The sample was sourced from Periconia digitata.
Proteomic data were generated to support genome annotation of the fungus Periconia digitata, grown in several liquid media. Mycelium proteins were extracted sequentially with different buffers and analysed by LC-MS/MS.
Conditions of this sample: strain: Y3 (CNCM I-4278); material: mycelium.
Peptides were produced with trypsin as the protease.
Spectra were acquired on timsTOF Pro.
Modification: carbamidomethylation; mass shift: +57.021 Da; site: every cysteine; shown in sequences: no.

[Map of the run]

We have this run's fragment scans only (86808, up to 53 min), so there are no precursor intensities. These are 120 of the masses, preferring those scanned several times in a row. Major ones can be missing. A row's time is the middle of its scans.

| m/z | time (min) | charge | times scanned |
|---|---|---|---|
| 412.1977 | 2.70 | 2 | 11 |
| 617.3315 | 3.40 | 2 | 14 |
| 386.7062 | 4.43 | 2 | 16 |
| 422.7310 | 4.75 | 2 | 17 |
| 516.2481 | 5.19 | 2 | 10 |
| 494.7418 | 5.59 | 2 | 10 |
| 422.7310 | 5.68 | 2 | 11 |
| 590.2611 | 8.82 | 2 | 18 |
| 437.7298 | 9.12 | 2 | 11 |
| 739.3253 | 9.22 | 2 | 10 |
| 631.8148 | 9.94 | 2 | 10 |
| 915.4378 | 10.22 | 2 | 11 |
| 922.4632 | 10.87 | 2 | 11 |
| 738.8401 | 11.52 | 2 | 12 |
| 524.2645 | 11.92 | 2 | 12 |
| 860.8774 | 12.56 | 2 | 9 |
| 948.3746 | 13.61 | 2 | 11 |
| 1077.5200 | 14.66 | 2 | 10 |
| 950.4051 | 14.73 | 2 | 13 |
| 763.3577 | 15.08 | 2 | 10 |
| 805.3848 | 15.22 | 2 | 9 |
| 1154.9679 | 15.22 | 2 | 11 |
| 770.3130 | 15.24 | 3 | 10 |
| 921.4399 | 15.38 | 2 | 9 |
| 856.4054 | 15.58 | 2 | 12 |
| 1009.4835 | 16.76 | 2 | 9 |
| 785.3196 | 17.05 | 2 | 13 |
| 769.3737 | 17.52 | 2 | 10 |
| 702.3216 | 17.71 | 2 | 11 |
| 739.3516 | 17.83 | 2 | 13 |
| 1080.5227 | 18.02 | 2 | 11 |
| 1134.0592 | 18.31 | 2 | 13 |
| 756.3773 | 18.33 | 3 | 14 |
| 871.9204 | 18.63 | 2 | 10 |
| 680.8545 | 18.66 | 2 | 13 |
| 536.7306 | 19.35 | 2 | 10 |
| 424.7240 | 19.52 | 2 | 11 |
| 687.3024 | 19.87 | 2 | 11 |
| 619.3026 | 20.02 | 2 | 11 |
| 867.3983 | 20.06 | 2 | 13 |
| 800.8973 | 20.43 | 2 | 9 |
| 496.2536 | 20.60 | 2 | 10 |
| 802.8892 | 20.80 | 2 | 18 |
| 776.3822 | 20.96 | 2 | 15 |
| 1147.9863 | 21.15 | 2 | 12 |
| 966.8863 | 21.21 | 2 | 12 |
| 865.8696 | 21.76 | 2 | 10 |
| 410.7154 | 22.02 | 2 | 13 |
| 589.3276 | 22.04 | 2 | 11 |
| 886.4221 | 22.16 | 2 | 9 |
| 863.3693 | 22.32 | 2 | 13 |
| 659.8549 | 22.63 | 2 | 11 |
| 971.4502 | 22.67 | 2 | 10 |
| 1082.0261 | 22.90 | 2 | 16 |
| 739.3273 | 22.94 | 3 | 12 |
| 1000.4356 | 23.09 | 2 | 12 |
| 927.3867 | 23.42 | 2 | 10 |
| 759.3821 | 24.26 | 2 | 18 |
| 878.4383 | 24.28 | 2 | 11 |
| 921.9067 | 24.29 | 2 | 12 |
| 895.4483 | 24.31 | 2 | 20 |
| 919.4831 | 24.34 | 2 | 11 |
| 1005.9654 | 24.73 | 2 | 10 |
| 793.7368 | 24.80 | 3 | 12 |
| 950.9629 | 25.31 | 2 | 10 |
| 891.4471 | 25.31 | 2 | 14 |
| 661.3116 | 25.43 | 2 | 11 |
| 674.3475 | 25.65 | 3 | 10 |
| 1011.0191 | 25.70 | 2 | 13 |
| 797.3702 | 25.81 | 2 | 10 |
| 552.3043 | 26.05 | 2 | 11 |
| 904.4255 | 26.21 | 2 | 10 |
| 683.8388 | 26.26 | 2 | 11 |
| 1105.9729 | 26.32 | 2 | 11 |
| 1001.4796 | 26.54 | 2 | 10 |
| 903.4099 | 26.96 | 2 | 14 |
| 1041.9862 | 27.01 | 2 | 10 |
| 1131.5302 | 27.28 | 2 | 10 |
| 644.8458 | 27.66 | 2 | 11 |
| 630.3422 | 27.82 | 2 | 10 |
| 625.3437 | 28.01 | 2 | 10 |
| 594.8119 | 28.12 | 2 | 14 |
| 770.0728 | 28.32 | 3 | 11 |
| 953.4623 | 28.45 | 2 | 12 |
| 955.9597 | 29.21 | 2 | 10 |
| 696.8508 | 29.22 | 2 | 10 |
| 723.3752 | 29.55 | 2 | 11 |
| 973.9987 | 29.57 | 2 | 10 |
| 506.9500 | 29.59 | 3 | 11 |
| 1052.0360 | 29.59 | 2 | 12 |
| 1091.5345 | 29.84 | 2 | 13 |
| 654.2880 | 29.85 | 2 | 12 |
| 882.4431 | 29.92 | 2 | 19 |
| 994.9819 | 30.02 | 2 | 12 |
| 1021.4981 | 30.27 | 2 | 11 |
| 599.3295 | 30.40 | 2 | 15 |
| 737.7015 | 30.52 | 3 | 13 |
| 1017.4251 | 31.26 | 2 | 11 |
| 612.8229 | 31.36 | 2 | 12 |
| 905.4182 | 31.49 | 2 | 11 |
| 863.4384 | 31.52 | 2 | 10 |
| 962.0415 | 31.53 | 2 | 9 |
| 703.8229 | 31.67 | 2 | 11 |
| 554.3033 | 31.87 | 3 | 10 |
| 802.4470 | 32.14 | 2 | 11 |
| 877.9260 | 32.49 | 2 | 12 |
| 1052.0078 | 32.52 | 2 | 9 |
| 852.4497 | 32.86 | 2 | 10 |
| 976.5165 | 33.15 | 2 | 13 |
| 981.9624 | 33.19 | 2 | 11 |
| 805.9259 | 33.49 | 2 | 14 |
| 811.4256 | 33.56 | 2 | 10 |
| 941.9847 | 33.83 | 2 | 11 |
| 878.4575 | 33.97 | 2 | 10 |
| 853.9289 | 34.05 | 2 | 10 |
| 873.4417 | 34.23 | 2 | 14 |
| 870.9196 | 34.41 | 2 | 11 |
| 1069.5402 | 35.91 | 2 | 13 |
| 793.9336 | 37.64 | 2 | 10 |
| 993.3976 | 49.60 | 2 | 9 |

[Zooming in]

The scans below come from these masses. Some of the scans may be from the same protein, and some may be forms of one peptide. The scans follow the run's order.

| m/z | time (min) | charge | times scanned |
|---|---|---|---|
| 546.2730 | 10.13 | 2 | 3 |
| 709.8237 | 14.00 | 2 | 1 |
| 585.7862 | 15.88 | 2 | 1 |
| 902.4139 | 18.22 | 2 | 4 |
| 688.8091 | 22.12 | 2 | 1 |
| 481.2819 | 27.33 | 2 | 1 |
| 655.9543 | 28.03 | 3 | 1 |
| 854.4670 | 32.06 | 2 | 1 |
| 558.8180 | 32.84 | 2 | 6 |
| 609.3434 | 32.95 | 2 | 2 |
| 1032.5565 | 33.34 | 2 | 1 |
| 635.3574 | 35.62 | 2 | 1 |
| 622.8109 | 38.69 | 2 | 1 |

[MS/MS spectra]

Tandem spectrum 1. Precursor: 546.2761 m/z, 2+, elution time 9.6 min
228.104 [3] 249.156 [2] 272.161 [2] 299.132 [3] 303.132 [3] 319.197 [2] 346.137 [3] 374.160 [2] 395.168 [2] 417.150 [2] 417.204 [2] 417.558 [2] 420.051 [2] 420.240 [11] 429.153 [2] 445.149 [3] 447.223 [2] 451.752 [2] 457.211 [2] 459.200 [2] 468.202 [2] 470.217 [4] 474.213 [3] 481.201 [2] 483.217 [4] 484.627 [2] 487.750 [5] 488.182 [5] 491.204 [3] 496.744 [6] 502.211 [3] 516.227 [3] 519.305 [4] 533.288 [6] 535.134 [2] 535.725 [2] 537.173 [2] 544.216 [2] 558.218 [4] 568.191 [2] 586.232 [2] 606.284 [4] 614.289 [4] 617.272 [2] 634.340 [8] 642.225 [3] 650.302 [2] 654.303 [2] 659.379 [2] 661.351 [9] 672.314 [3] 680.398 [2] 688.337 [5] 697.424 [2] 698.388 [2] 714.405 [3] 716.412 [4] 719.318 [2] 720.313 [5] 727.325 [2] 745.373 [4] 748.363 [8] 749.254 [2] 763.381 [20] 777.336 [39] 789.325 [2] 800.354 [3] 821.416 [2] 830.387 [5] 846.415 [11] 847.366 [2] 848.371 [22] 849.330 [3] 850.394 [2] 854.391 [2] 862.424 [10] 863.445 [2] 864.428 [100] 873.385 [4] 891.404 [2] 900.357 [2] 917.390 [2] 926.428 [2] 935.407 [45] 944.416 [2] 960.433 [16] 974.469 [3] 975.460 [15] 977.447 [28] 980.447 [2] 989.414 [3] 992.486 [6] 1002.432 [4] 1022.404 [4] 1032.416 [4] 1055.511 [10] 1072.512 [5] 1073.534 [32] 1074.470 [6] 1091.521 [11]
Assigned peaks: 319.20 is y3 +ATK, 420.24 is y4 +T, 519.31 is y5 +V, 634.34 is y6 +D, 763.38 is y7 +E, 864.43 is y8 +T, 992.49 is y9 +Q, 496.74 is y9(2+), 672.31 is b6, 745.37 is y7-H2O, 846.42 is y8-H2O, 974.47 is y9-H2O, 975.46 is y9-NH3, 487.75 is y9-H2O(2+), 654.30 is b6-H2O, 272.16 is int. VTA
Assignment: VQTEDVTATK (confident, 99%)
Protein: ATP-dependent RNA helicase DHH1 (PDIGIT_LOCUS11603, A0A9W4UM35)
Likely co-fragmented peptide: ASSAGWEEEK, charge 2, m/z 547.24; its peaks: 720.31 is y5, 777.34 is y6, 848.37 is y7, 935.41 is y8

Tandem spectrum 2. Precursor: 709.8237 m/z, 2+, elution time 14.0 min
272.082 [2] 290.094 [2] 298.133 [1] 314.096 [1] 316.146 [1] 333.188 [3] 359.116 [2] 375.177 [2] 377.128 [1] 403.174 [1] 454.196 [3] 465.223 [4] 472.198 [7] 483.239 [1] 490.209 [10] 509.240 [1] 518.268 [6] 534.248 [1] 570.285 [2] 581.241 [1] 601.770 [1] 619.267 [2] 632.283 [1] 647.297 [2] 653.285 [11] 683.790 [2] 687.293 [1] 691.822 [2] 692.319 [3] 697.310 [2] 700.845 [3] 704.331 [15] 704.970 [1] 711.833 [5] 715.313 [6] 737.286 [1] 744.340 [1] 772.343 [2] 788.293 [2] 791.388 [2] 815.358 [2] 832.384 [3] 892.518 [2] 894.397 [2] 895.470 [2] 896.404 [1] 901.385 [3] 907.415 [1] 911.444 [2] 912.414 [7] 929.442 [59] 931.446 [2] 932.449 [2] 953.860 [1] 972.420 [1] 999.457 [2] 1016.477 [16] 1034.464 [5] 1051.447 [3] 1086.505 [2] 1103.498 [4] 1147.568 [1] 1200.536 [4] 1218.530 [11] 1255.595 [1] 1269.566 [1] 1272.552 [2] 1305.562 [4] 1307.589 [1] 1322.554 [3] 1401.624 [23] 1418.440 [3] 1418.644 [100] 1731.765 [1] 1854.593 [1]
Assigned peaks: 333.19 is y2 +WK, 518.27 is y4 +AN, 704.33 is y6 +GE, 832.38 is y7 +Q, 929.44 is y8 +P, 465.22 is y8(2+), 1016.48 is y9 +S, 1103.50 is y10 +S, 1218.53 is y11 +D, 1305.56 is y12 +S, 653.29 is y12(2+), 316.15 is b3 +LSD, 403.17 is b4 +S, 490.21 is b5 +S, 715.31 is b7 +PQ, 772.34 is b8 +G, 901.39 is b9 +E, 972.42 is b10 +A, 1272.55 is b12 +NW, 815.36 is y7-NH3, 912.41 is y8-NH3, 999.46 is y9-NH3, 1200.54 is y11-H2O, 298.13 is b3-H2O, 472.20 is b5-H2O, 697.31 is b7-H2O, 1418.64 is prec, 290.09 is int. SDS, 377.13 is int. SDSS
Assignment: LSDSSPQGEANWK (confident, 99%)
Protein: ATP-dependent RNA helicase DHH1 (PDIGIT_LOCUS11603, A0A9W4UM35)

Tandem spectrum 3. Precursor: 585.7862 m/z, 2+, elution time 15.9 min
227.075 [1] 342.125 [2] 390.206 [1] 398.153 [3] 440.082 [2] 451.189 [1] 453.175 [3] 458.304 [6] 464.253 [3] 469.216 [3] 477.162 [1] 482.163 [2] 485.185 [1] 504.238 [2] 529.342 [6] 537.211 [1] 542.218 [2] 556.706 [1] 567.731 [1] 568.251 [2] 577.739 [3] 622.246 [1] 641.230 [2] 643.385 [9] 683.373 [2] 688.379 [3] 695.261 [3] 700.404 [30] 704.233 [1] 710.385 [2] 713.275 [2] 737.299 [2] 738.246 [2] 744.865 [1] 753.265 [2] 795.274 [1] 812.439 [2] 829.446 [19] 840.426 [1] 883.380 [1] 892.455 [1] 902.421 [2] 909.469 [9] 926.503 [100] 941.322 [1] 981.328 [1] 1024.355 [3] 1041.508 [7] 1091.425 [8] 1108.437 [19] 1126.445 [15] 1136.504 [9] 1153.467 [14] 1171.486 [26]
Assigned peaks: 458.30 is y4, 529.34 is y5 +A, 643.39 is y6 +N, 700.40 is y7 +G, 829.45 is y8 +E, 926.50 is y9 +P, 1041.51 is y10 +D, 342.13 is b3 +EDP, 713.28 is b7, 883.38 is b9 +GI, 683.37 is y7-NH3, 909.47 is y9-NH3, 695.26 is b7-H2O, 753.27 is b8-NH3
Assignment: EDPEGNAGIIR (confident, 99%)
Protein: MARVEL domain-containing protein (PDIGIT_LOCUS14203, A0A9W4XUE0)

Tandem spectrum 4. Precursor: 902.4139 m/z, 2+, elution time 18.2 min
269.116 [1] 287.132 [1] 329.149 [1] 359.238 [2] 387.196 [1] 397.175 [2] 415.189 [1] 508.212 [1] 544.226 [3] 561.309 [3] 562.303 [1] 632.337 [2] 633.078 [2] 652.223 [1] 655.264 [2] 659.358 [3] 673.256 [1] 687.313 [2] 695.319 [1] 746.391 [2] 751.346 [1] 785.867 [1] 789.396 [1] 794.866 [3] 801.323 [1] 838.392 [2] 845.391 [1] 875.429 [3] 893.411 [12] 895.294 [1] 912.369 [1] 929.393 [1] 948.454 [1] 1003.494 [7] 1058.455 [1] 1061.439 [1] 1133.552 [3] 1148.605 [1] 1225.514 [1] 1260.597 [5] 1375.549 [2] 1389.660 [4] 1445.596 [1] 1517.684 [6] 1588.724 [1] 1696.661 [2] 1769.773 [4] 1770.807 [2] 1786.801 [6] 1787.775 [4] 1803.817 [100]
Assigned peaks: 359.24 is y3 +LAR, 561.31 is y5 +MA, 632.34 is y6 +A, 746.39 is y7 +N, 875.43 is y8 +E, 1003.49 is y9 +Q, 1260.60 is y11 +QE, 1389.66 is y12 +E, 695.32 is y12(2+), 1517.68 is y13 +Q, 1588.72 is y14 +A, 794.87 is y14(2+), 845.39 is y15(2+) +T, 287.13 is b3 +NTA, 415.19 is b4 +Q, 544.23 is b5 +E, 801.32 is b7 +QE, 929.39 is b8 +Q, 1445.60 is b13, 785.87 is y14-H2O(2+), 397.18 is b4-H2O, 655.26 is b6-NH3, 912.37 is b8-NH3, 1225.51 is b11-H2O, 387.20 is a4, 893.41 is prec-H2O(2+), 1803.82 is prec
Assignment: NTAQEQEQENAMALAR (confident, 99%)
Protein: ATP-dependent RNA helicase DHH1 (PDIGIT_LOCUS11603, A0A9W4UM35)

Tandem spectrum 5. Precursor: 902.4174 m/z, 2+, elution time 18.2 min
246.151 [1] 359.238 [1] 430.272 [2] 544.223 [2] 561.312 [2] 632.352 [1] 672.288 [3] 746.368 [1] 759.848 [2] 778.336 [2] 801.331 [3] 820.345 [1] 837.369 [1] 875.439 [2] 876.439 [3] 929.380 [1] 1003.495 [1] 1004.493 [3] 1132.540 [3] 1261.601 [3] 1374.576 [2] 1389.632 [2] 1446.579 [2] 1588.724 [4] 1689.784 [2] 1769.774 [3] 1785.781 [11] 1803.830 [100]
The same precursor as scan 4 and at about the same time. Recurring here: that scan's b8, y3, y5, y6, y8, y9, y12 and y14.
Assigned peaks: 246.15 is y2 +AR, 359.24 is y3 +L, 430.27 is y4 +A, 561.31 is y5 +M, 632.35 is y6 +A, 875.44 is y8 +EN, 1003.50 is y9 +Q, 1132.54 is y10 +E, 1389.63 is y12 +EQ, 1588.72 is y14 +AQ, 1689.78 is y15 +T, 544.22 is b5, 672.29 is b6 +Q, 801.33 is b7 +E, 929.38 is b8 +Q, 1374.58 is b12
Assignment: NTAQEQEQENAMALAR (confident, 99%)
Protein: ATP-dependent RNA helicase DHH1 (PDIGIT_LOCUS11603, A0A9W4UM35)

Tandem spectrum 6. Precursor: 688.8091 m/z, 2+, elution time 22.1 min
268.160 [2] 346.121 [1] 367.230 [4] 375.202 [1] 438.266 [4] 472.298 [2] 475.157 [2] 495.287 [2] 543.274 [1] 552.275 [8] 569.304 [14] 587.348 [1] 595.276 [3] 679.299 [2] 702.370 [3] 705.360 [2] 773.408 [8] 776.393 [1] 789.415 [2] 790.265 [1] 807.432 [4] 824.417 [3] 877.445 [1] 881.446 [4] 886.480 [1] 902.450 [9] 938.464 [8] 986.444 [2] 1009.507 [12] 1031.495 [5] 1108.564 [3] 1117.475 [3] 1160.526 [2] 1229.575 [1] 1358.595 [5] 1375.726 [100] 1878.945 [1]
Assigned peaks: 587.35 is y5, 702.37 is y6 +D, 773.41 is y7 +A, 902.45 is y8 +E, 1031.50 is y9 +E, 1160.53 is y10 +E, 346.12 is b3 +TDE, 475.16 is b4 +E, 790.27 is b7 +EAD
Assignment: TDEEEADDLIAR (fairly confident, 90%)
Protein: Abscission/NoCut checkpoint regulator (PDIGIT_LOCUS4566, A0A9W4XSU2)

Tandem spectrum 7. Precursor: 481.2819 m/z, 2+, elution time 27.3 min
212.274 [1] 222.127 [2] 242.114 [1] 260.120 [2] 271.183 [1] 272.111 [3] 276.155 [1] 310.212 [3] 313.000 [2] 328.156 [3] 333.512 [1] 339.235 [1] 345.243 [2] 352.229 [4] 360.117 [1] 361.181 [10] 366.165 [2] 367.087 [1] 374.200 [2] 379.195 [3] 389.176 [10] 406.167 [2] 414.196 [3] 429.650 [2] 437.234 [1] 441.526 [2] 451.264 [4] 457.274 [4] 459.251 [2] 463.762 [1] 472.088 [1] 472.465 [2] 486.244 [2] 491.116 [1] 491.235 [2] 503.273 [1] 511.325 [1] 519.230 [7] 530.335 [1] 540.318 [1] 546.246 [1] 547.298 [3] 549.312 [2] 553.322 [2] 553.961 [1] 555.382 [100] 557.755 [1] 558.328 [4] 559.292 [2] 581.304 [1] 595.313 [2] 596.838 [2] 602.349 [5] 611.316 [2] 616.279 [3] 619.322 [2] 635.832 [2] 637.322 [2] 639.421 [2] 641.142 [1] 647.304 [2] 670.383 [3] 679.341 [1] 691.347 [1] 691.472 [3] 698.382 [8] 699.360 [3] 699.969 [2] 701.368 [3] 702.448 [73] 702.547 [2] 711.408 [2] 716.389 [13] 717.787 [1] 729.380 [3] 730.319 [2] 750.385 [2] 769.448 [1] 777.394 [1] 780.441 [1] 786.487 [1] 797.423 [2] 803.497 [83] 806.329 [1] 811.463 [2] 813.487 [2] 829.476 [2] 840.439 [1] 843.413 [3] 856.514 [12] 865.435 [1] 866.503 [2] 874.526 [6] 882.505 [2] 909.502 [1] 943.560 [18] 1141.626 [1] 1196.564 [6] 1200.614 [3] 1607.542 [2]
Assigned peaks: 345.24 is y3 +VVK, 555.38 is y5 +PI, 702.45 is y6 +F, 803.50 is y7 +T, 874.53 is y8 +A, 260.12 is b3 +SAT, 716.39 is b7, 856.51 is y8-H2O, 242.11 is b3-H2O, 389.18 is b4-H2O, 698.38 is b7-H2O, 457.27 is int. FPIV, 459.25 is int. TFPI
Assignment: SATFPIVVK (confident, 99%)
Protein: ATP-dependent RNA helicase DHH1 (PDIGIT_LOCUS11603, A0A9W4UM35)

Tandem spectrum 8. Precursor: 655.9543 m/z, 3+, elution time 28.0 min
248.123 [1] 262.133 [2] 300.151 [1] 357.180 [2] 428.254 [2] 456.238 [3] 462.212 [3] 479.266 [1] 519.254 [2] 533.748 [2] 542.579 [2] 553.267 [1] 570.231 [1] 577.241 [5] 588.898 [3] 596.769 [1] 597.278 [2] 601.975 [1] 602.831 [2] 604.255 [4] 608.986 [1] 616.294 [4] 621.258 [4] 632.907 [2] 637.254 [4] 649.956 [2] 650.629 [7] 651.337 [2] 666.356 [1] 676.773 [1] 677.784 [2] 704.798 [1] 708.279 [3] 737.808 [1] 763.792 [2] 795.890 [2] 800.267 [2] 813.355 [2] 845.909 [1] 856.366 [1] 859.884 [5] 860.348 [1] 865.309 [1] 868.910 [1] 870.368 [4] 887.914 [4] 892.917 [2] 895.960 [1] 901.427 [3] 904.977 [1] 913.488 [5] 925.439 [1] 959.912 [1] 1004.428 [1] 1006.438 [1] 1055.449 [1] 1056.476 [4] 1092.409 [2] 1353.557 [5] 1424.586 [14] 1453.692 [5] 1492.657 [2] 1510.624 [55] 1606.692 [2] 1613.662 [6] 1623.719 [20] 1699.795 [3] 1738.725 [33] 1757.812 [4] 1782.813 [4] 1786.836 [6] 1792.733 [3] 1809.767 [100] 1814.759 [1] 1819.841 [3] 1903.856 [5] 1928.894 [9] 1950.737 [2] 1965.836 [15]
Assigned peaks: 262.13 is y2 +DK, 462.21 is y4 +EA, 577.24 is y5 +D, 708.28 is y6 +M, 1055.45 is y9 +TFV, 596.77 is y10(2+) +H, 676.77 is y11(2+) +C, 1510.62 is y13 +SA, 1623.72 is y14 +L, 1738.73 is y15 +D, 1809.77 is y16 +A, 456.24 is b5, 1606.69 is y14-NH3, 1792.73 is y16-NH3, 649.96 is prec-H2O(3+), 300.15 is int. ADL
Assignment: GVADLSACHTFVMDEADK (confident, 99%)
Protein: ATP-dependent RNA helicase DHH1 (PDIGIT_LOCUS11603, A0A9W4UM35)

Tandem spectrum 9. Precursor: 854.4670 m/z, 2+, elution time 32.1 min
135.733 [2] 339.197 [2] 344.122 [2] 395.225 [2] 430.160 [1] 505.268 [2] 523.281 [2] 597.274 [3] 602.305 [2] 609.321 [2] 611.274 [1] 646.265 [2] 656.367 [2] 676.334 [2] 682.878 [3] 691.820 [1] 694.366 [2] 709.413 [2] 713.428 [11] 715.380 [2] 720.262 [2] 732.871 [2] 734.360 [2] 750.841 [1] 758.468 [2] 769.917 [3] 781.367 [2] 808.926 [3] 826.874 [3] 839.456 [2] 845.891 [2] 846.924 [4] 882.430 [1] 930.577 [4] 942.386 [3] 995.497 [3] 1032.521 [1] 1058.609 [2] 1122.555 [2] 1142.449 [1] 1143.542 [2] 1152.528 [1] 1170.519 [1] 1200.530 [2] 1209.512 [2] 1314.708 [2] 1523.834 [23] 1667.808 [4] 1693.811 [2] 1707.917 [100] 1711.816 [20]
Assigned peaks: 713.43 is y7, 1523.83 is y14, 395.23 is b4, 523.28 is b5 +Q, 781.37 is b7 +EE, 995.50 is b9 +TI, 505.27 is b5-H2O, 1707.92 is prec
Assignment: PSPIQEETIPVALTGR (leaning, 75%)
Protein: ATP-dependent RNA helicase DHH1 (PDIGIT_LOCUS11603, A0A9W4UM35), if the peptide is right

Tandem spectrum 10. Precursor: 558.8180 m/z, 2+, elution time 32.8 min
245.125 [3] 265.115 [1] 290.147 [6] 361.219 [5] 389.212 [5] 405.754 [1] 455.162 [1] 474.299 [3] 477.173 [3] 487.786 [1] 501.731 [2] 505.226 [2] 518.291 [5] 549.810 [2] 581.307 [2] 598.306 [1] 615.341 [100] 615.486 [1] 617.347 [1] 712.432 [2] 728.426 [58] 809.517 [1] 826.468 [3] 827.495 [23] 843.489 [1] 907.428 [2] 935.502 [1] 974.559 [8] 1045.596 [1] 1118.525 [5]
Assigned peaks: 518.29 is y4, 615.34 is y5 +P, 728.43 is y6 +I, 827.50 is y7 +V, 974.56 is y8 +F, 487.79 is y8(2+), 1045.60 is y9 +A, 290.15 is b3 +AAF, 389.21 is b4 +V, 598.31 is y5-NH3, 361.22 is a4, 549.81 is prec-H2O(2+)
Assignment: AAFVIPTLER (confident, 99%)
Protein: ATP-dependent RNA helicase DHH1 (PDIGIT_LOCUS11603, A0A9W4UM35)

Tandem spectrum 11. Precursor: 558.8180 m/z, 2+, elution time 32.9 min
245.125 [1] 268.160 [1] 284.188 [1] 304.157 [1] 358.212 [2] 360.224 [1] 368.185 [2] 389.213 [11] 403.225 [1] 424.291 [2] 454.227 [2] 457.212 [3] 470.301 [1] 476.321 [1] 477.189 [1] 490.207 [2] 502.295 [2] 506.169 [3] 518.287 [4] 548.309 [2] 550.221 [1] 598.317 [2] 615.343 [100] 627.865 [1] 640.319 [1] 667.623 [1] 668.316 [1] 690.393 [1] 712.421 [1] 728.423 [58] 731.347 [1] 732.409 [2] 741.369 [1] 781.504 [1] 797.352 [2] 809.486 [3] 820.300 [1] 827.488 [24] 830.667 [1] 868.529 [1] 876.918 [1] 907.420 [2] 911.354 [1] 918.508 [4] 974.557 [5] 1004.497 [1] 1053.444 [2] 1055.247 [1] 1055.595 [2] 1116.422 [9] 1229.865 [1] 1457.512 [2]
Same precursor as scan 10 and at about the same time. Recurring here: scan 10's b4, y4, y5, y6, y7 and y8.
Assigned peaks: 304.16 is y2 +ER, 518.29 is y4 +TL, 615.34 is y5 +P, 728.42 is y6 +I, 827.49 is y7 +V, 974.56 is y8 +F, 389.21 is b4, 502.30 is b5 +I, 598.32 is y5-NH3, 809.49 is y7-H2O, 360.22 is int. FVI
Assignment: AAFVIPTLER (confident, 99%)
Protein: ATP-dependent RNA helicase DHH1 (PDIGIT_LOCUS11603, A0A9W4UM35)

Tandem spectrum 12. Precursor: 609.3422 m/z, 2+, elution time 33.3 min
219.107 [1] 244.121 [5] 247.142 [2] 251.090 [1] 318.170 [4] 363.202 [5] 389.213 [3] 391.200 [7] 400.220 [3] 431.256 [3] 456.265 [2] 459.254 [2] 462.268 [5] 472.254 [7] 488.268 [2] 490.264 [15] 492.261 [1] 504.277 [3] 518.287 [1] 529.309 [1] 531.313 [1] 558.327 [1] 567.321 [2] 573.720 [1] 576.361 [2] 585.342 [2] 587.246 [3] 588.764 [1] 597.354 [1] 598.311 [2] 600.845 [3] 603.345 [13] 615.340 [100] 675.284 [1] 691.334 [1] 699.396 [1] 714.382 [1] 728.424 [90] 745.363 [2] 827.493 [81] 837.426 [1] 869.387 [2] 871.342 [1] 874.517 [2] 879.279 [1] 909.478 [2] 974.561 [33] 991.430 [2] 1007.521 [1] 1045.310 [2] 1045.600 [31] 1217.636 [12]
Against scan 10, the neutral mass is about 101.05 Da heavier. Recurring here: that scan's y4, y5, y6, y7, y8 and y9. Shifted by that mass: scan 10's b3 to 391.20 (b4 here), b4 to 490.26 (b5 here).
Assigned peaks: 518.29 is y4, 615.34 is y5 +P, 728.42 is y6 +I, 827.49 is y7 +V, 974.56 is y8 +F, 1045.60 is y9 +A, 391.20 is b4, 490.26 is b5 +V, 603.35 is b6 +I, 400.22 is y3-NH3, 598.31 is y5-NH3, 472.25 is b5-H2O, 585.34 is b6-H2O, 363.20 is a4, 462.27 is a5, 247.14 is int. FV, 389.21 is int. AAFV
Assignment: TAAFVIPTLER (confident, 99%)
Protein: ATP-dependent RNA helicase DHH1 (PDIGIT_LOCUS11603, A0A9W4UM35)

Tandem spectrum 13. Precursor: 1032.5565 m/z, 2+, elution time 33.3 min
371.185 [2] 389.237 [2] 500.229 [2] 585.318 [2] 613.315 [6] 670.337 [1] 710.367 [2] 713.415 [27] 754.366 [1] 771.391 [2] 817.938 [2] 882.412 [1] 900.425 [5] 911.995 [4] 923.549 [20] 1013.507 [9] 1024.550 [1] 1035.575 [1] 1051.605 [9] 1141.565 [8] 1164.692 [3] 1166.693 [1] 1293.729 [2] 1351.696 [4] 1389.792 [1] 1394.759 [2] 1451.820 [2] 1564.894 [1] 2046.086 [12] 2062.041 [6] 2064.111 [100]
Assigned peaks: 389.24 is y3 +IEK, 713.42 is y6 +PQV, 923.55 is y8 +PI, 1051.61 is y9 +Q, 1164.69 is y10 +I, 1293.73 is y11 +E, 1564.89 is y14 +LGT, 500.23 is b4, 613.32 is b5 +L, 670.34 is b6 +G, 900.43 is b8 +TE, 1013.51 is b9 +I, 1141.57 is b10 +Q, 1351.70 is b12 +PI, 882.41 is b8-H2O, 585.32 is a5, 2064.11 is prec
Assignment: IEQELGTEIQPIPQVIEK (confident, 99%)
Protein: ATP-dependent RNA helicase DHH1 (PDIGIT_LOCUS11603, A0A9W4UM35)

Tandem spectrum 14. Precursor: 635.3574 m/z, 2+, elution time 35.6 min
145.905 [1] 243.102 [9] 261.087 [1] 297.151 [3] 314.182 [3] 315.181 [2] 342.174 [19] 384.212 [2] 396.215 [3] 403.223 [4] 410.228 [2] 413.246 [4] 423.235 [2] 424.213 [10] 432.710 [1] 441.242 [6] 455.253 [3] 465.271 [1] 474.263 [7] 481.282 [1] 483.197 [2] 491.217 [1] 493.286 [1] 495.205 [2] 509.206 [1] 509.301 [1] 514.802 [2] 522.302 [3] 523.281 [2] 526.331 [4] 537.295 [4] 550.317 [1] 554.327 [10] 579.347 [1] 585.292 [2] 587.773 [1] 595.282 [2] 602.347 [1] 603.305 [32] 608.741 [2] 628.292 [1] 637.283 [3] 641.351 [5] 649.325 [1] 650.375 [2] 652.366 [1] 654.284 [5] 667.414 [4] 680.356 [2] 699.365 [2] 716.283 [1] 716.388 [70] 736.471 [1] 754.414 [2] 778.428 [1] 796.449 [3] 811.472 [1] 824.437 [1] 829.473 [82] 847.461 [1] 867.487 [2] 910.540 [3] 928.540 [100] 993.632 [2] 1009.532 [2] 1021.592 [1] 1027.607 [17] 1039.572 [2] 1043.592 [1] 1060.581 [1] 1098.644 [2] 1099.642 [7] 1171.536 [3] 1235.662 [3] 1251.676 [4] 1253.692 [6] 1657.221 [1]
Assigned peaks: 403.22 is y3 +LDR, 474.26 is y4 +A, 603.31 is y5 +E, 716.39 is y6 +L, 829.47 is y7 +L, 928.54 is y8 +V, 1027.61 is y9 +V, 1098.64 is y10 +A, 342.17 is b4, 441.24 is b5 +V, 554.33 is b6 +L, 667.41 is b7 +L, 796.45 is b8 +E, 867.49 is b9 +A, 585.29 is y5-H2O, 699.37 is y6-NH3, 423.24 is b5-H2O, 424.21 is b5-NH3, 537.30 is b6-NH3, 314.18 is a4, 413.25 is a5, 526.33 is a6
Assignment: GNAVVLLEALDR (confident, 99%)
Protein: Small nuclear ribonucleoprotein G (PDIGIT_LOCUS2236, A0A9W4U5I6)

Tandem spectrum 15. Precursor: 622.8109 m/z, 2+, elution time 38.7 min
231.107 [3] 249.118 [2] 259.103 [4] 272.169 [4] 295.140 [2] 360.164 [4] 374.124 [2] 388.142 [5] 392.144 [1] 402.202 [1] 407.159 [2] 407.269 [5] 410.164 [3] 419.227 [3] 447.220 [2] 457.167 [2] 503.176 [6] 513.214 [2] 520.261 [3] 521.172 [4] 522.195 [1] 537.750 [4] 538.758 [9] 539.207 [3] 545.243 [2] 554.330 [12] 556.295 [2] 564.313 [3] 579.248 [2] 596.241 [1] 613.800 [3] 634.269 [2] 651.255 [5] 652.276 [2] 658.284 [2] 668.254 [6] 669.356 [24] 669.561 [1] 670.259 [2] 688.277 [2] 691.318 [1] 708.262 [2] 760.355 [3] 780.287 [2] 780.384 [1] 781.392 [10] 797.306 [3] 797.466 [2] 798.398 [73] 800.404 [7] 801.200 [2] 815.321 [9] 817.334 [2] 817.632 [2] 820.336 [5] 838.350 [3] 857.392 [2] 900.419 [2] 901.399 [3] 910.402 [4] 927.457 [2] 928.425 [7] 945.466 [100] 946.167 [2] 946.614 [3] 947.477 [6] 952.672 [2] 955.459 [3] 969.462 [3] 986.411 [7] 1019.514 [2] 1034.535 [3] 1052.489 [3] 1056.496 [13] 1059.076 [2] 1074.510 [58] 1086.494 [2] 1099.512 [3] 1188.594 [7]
Assigned peaks: 554.33 is y4, 669.36 is y5 +D, 798.40 is y6 +E, 945.47 is y7 +F, 1074.51 is y8 +E, 447.22 is b4, 838.35 is b7 +EDF, 780.38 is y6-H2O, 927.46 is y7-H2O, 1056.50 is y8-H2O, 419.23 is a4, 613.80 is prec-H2O(2+), 295.14 is int. FF, 392.14 is int. FED, 539.21 is int. FEDF
Assignment: GLEFEDFFIK (confident, 99%)
Protein: ATP-dependent RNA helicase DHH1 (PDIGIT_LOCUS11603, A0A9W4UM35)

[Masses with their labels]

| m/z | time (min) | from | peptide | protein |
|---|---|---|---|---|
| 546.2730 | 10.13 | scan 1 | VQTEDVTATK | ATP-dependent RNA helicase DHH1 (A0A9W4UM35) |
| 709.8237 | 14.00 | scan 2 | LSDSSPQGEANWK | ATP-dependent RNA helicase DHH1 (A0A9W4UM35) |
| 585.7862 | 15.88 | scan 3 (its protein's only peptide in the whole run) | EDPEGNAGIIR | MARVEL domain-containing protein (A0A9W4XUE0) (rests on one peptide) |
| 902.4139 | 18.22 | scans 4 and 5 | NTAQEQEQENAMALAR | ATP-dependent RNA helicase DHH1 (A0A9W4UM35) |
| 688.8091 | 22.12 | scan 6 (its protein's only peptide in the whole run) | TDEEEADDLIAR | Abscission/NoCut checkpoint regulator (A0A9W4XSU2) (rests on one peptide) |
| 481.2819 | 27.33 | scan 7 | SATFPIVVK | ATP-dependent RNA helicase DHH1 (A0A9W4UM35) |
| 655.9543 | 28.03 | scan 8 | GVADLSACHTFVMDEADK | ATP-dependent RNA helicase DHH1 (A0A9W4UM35) |
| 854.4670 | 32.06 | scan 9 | PSPIQEETIPVALTGR (uncertain) | ATP-dependent RNA helicase DHH1 (A0A9W4UM35), if the peptide is right |
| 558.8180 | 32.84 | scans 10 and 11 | AAFVIPTLER | ATP-dependent RNA helicase DHH1 (A0A9W4UM35) |
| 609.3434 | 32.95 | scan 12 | TAAFVIPTLER | ATP-dependent RNA helicase DHH1 (A0A9W4UM35) |
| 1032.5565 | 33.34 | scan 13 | IEQELGTEIQPIPQVIEK | ATP-dependent RNA helicase DHH1 (A0A9W4UM35) |
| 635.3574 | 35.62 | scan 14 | GNAVVLLEALDR | Small nuclear ribonucleoprotein G (A0A9W4U5I6) |
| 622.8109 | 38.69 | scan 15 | GLEFEDFFIK | ATP-dependent RNA helicase DHH1 (A0A9W4UM35) |

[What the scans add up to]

- Scans 1, 2, 4, 5, 7, 8, 10, 11, 12, 13 and 15: 9 peptides of ATP-dependent RNA helicase DHH1 (PDIGIT_LOCUS11603, A0A9W4UM35). These scans cover residues 14-26, 38-57, 100-110, 185-202, 229-237, 401-418 and 437-452 of its 512 residues. Scan 9 may belong here too.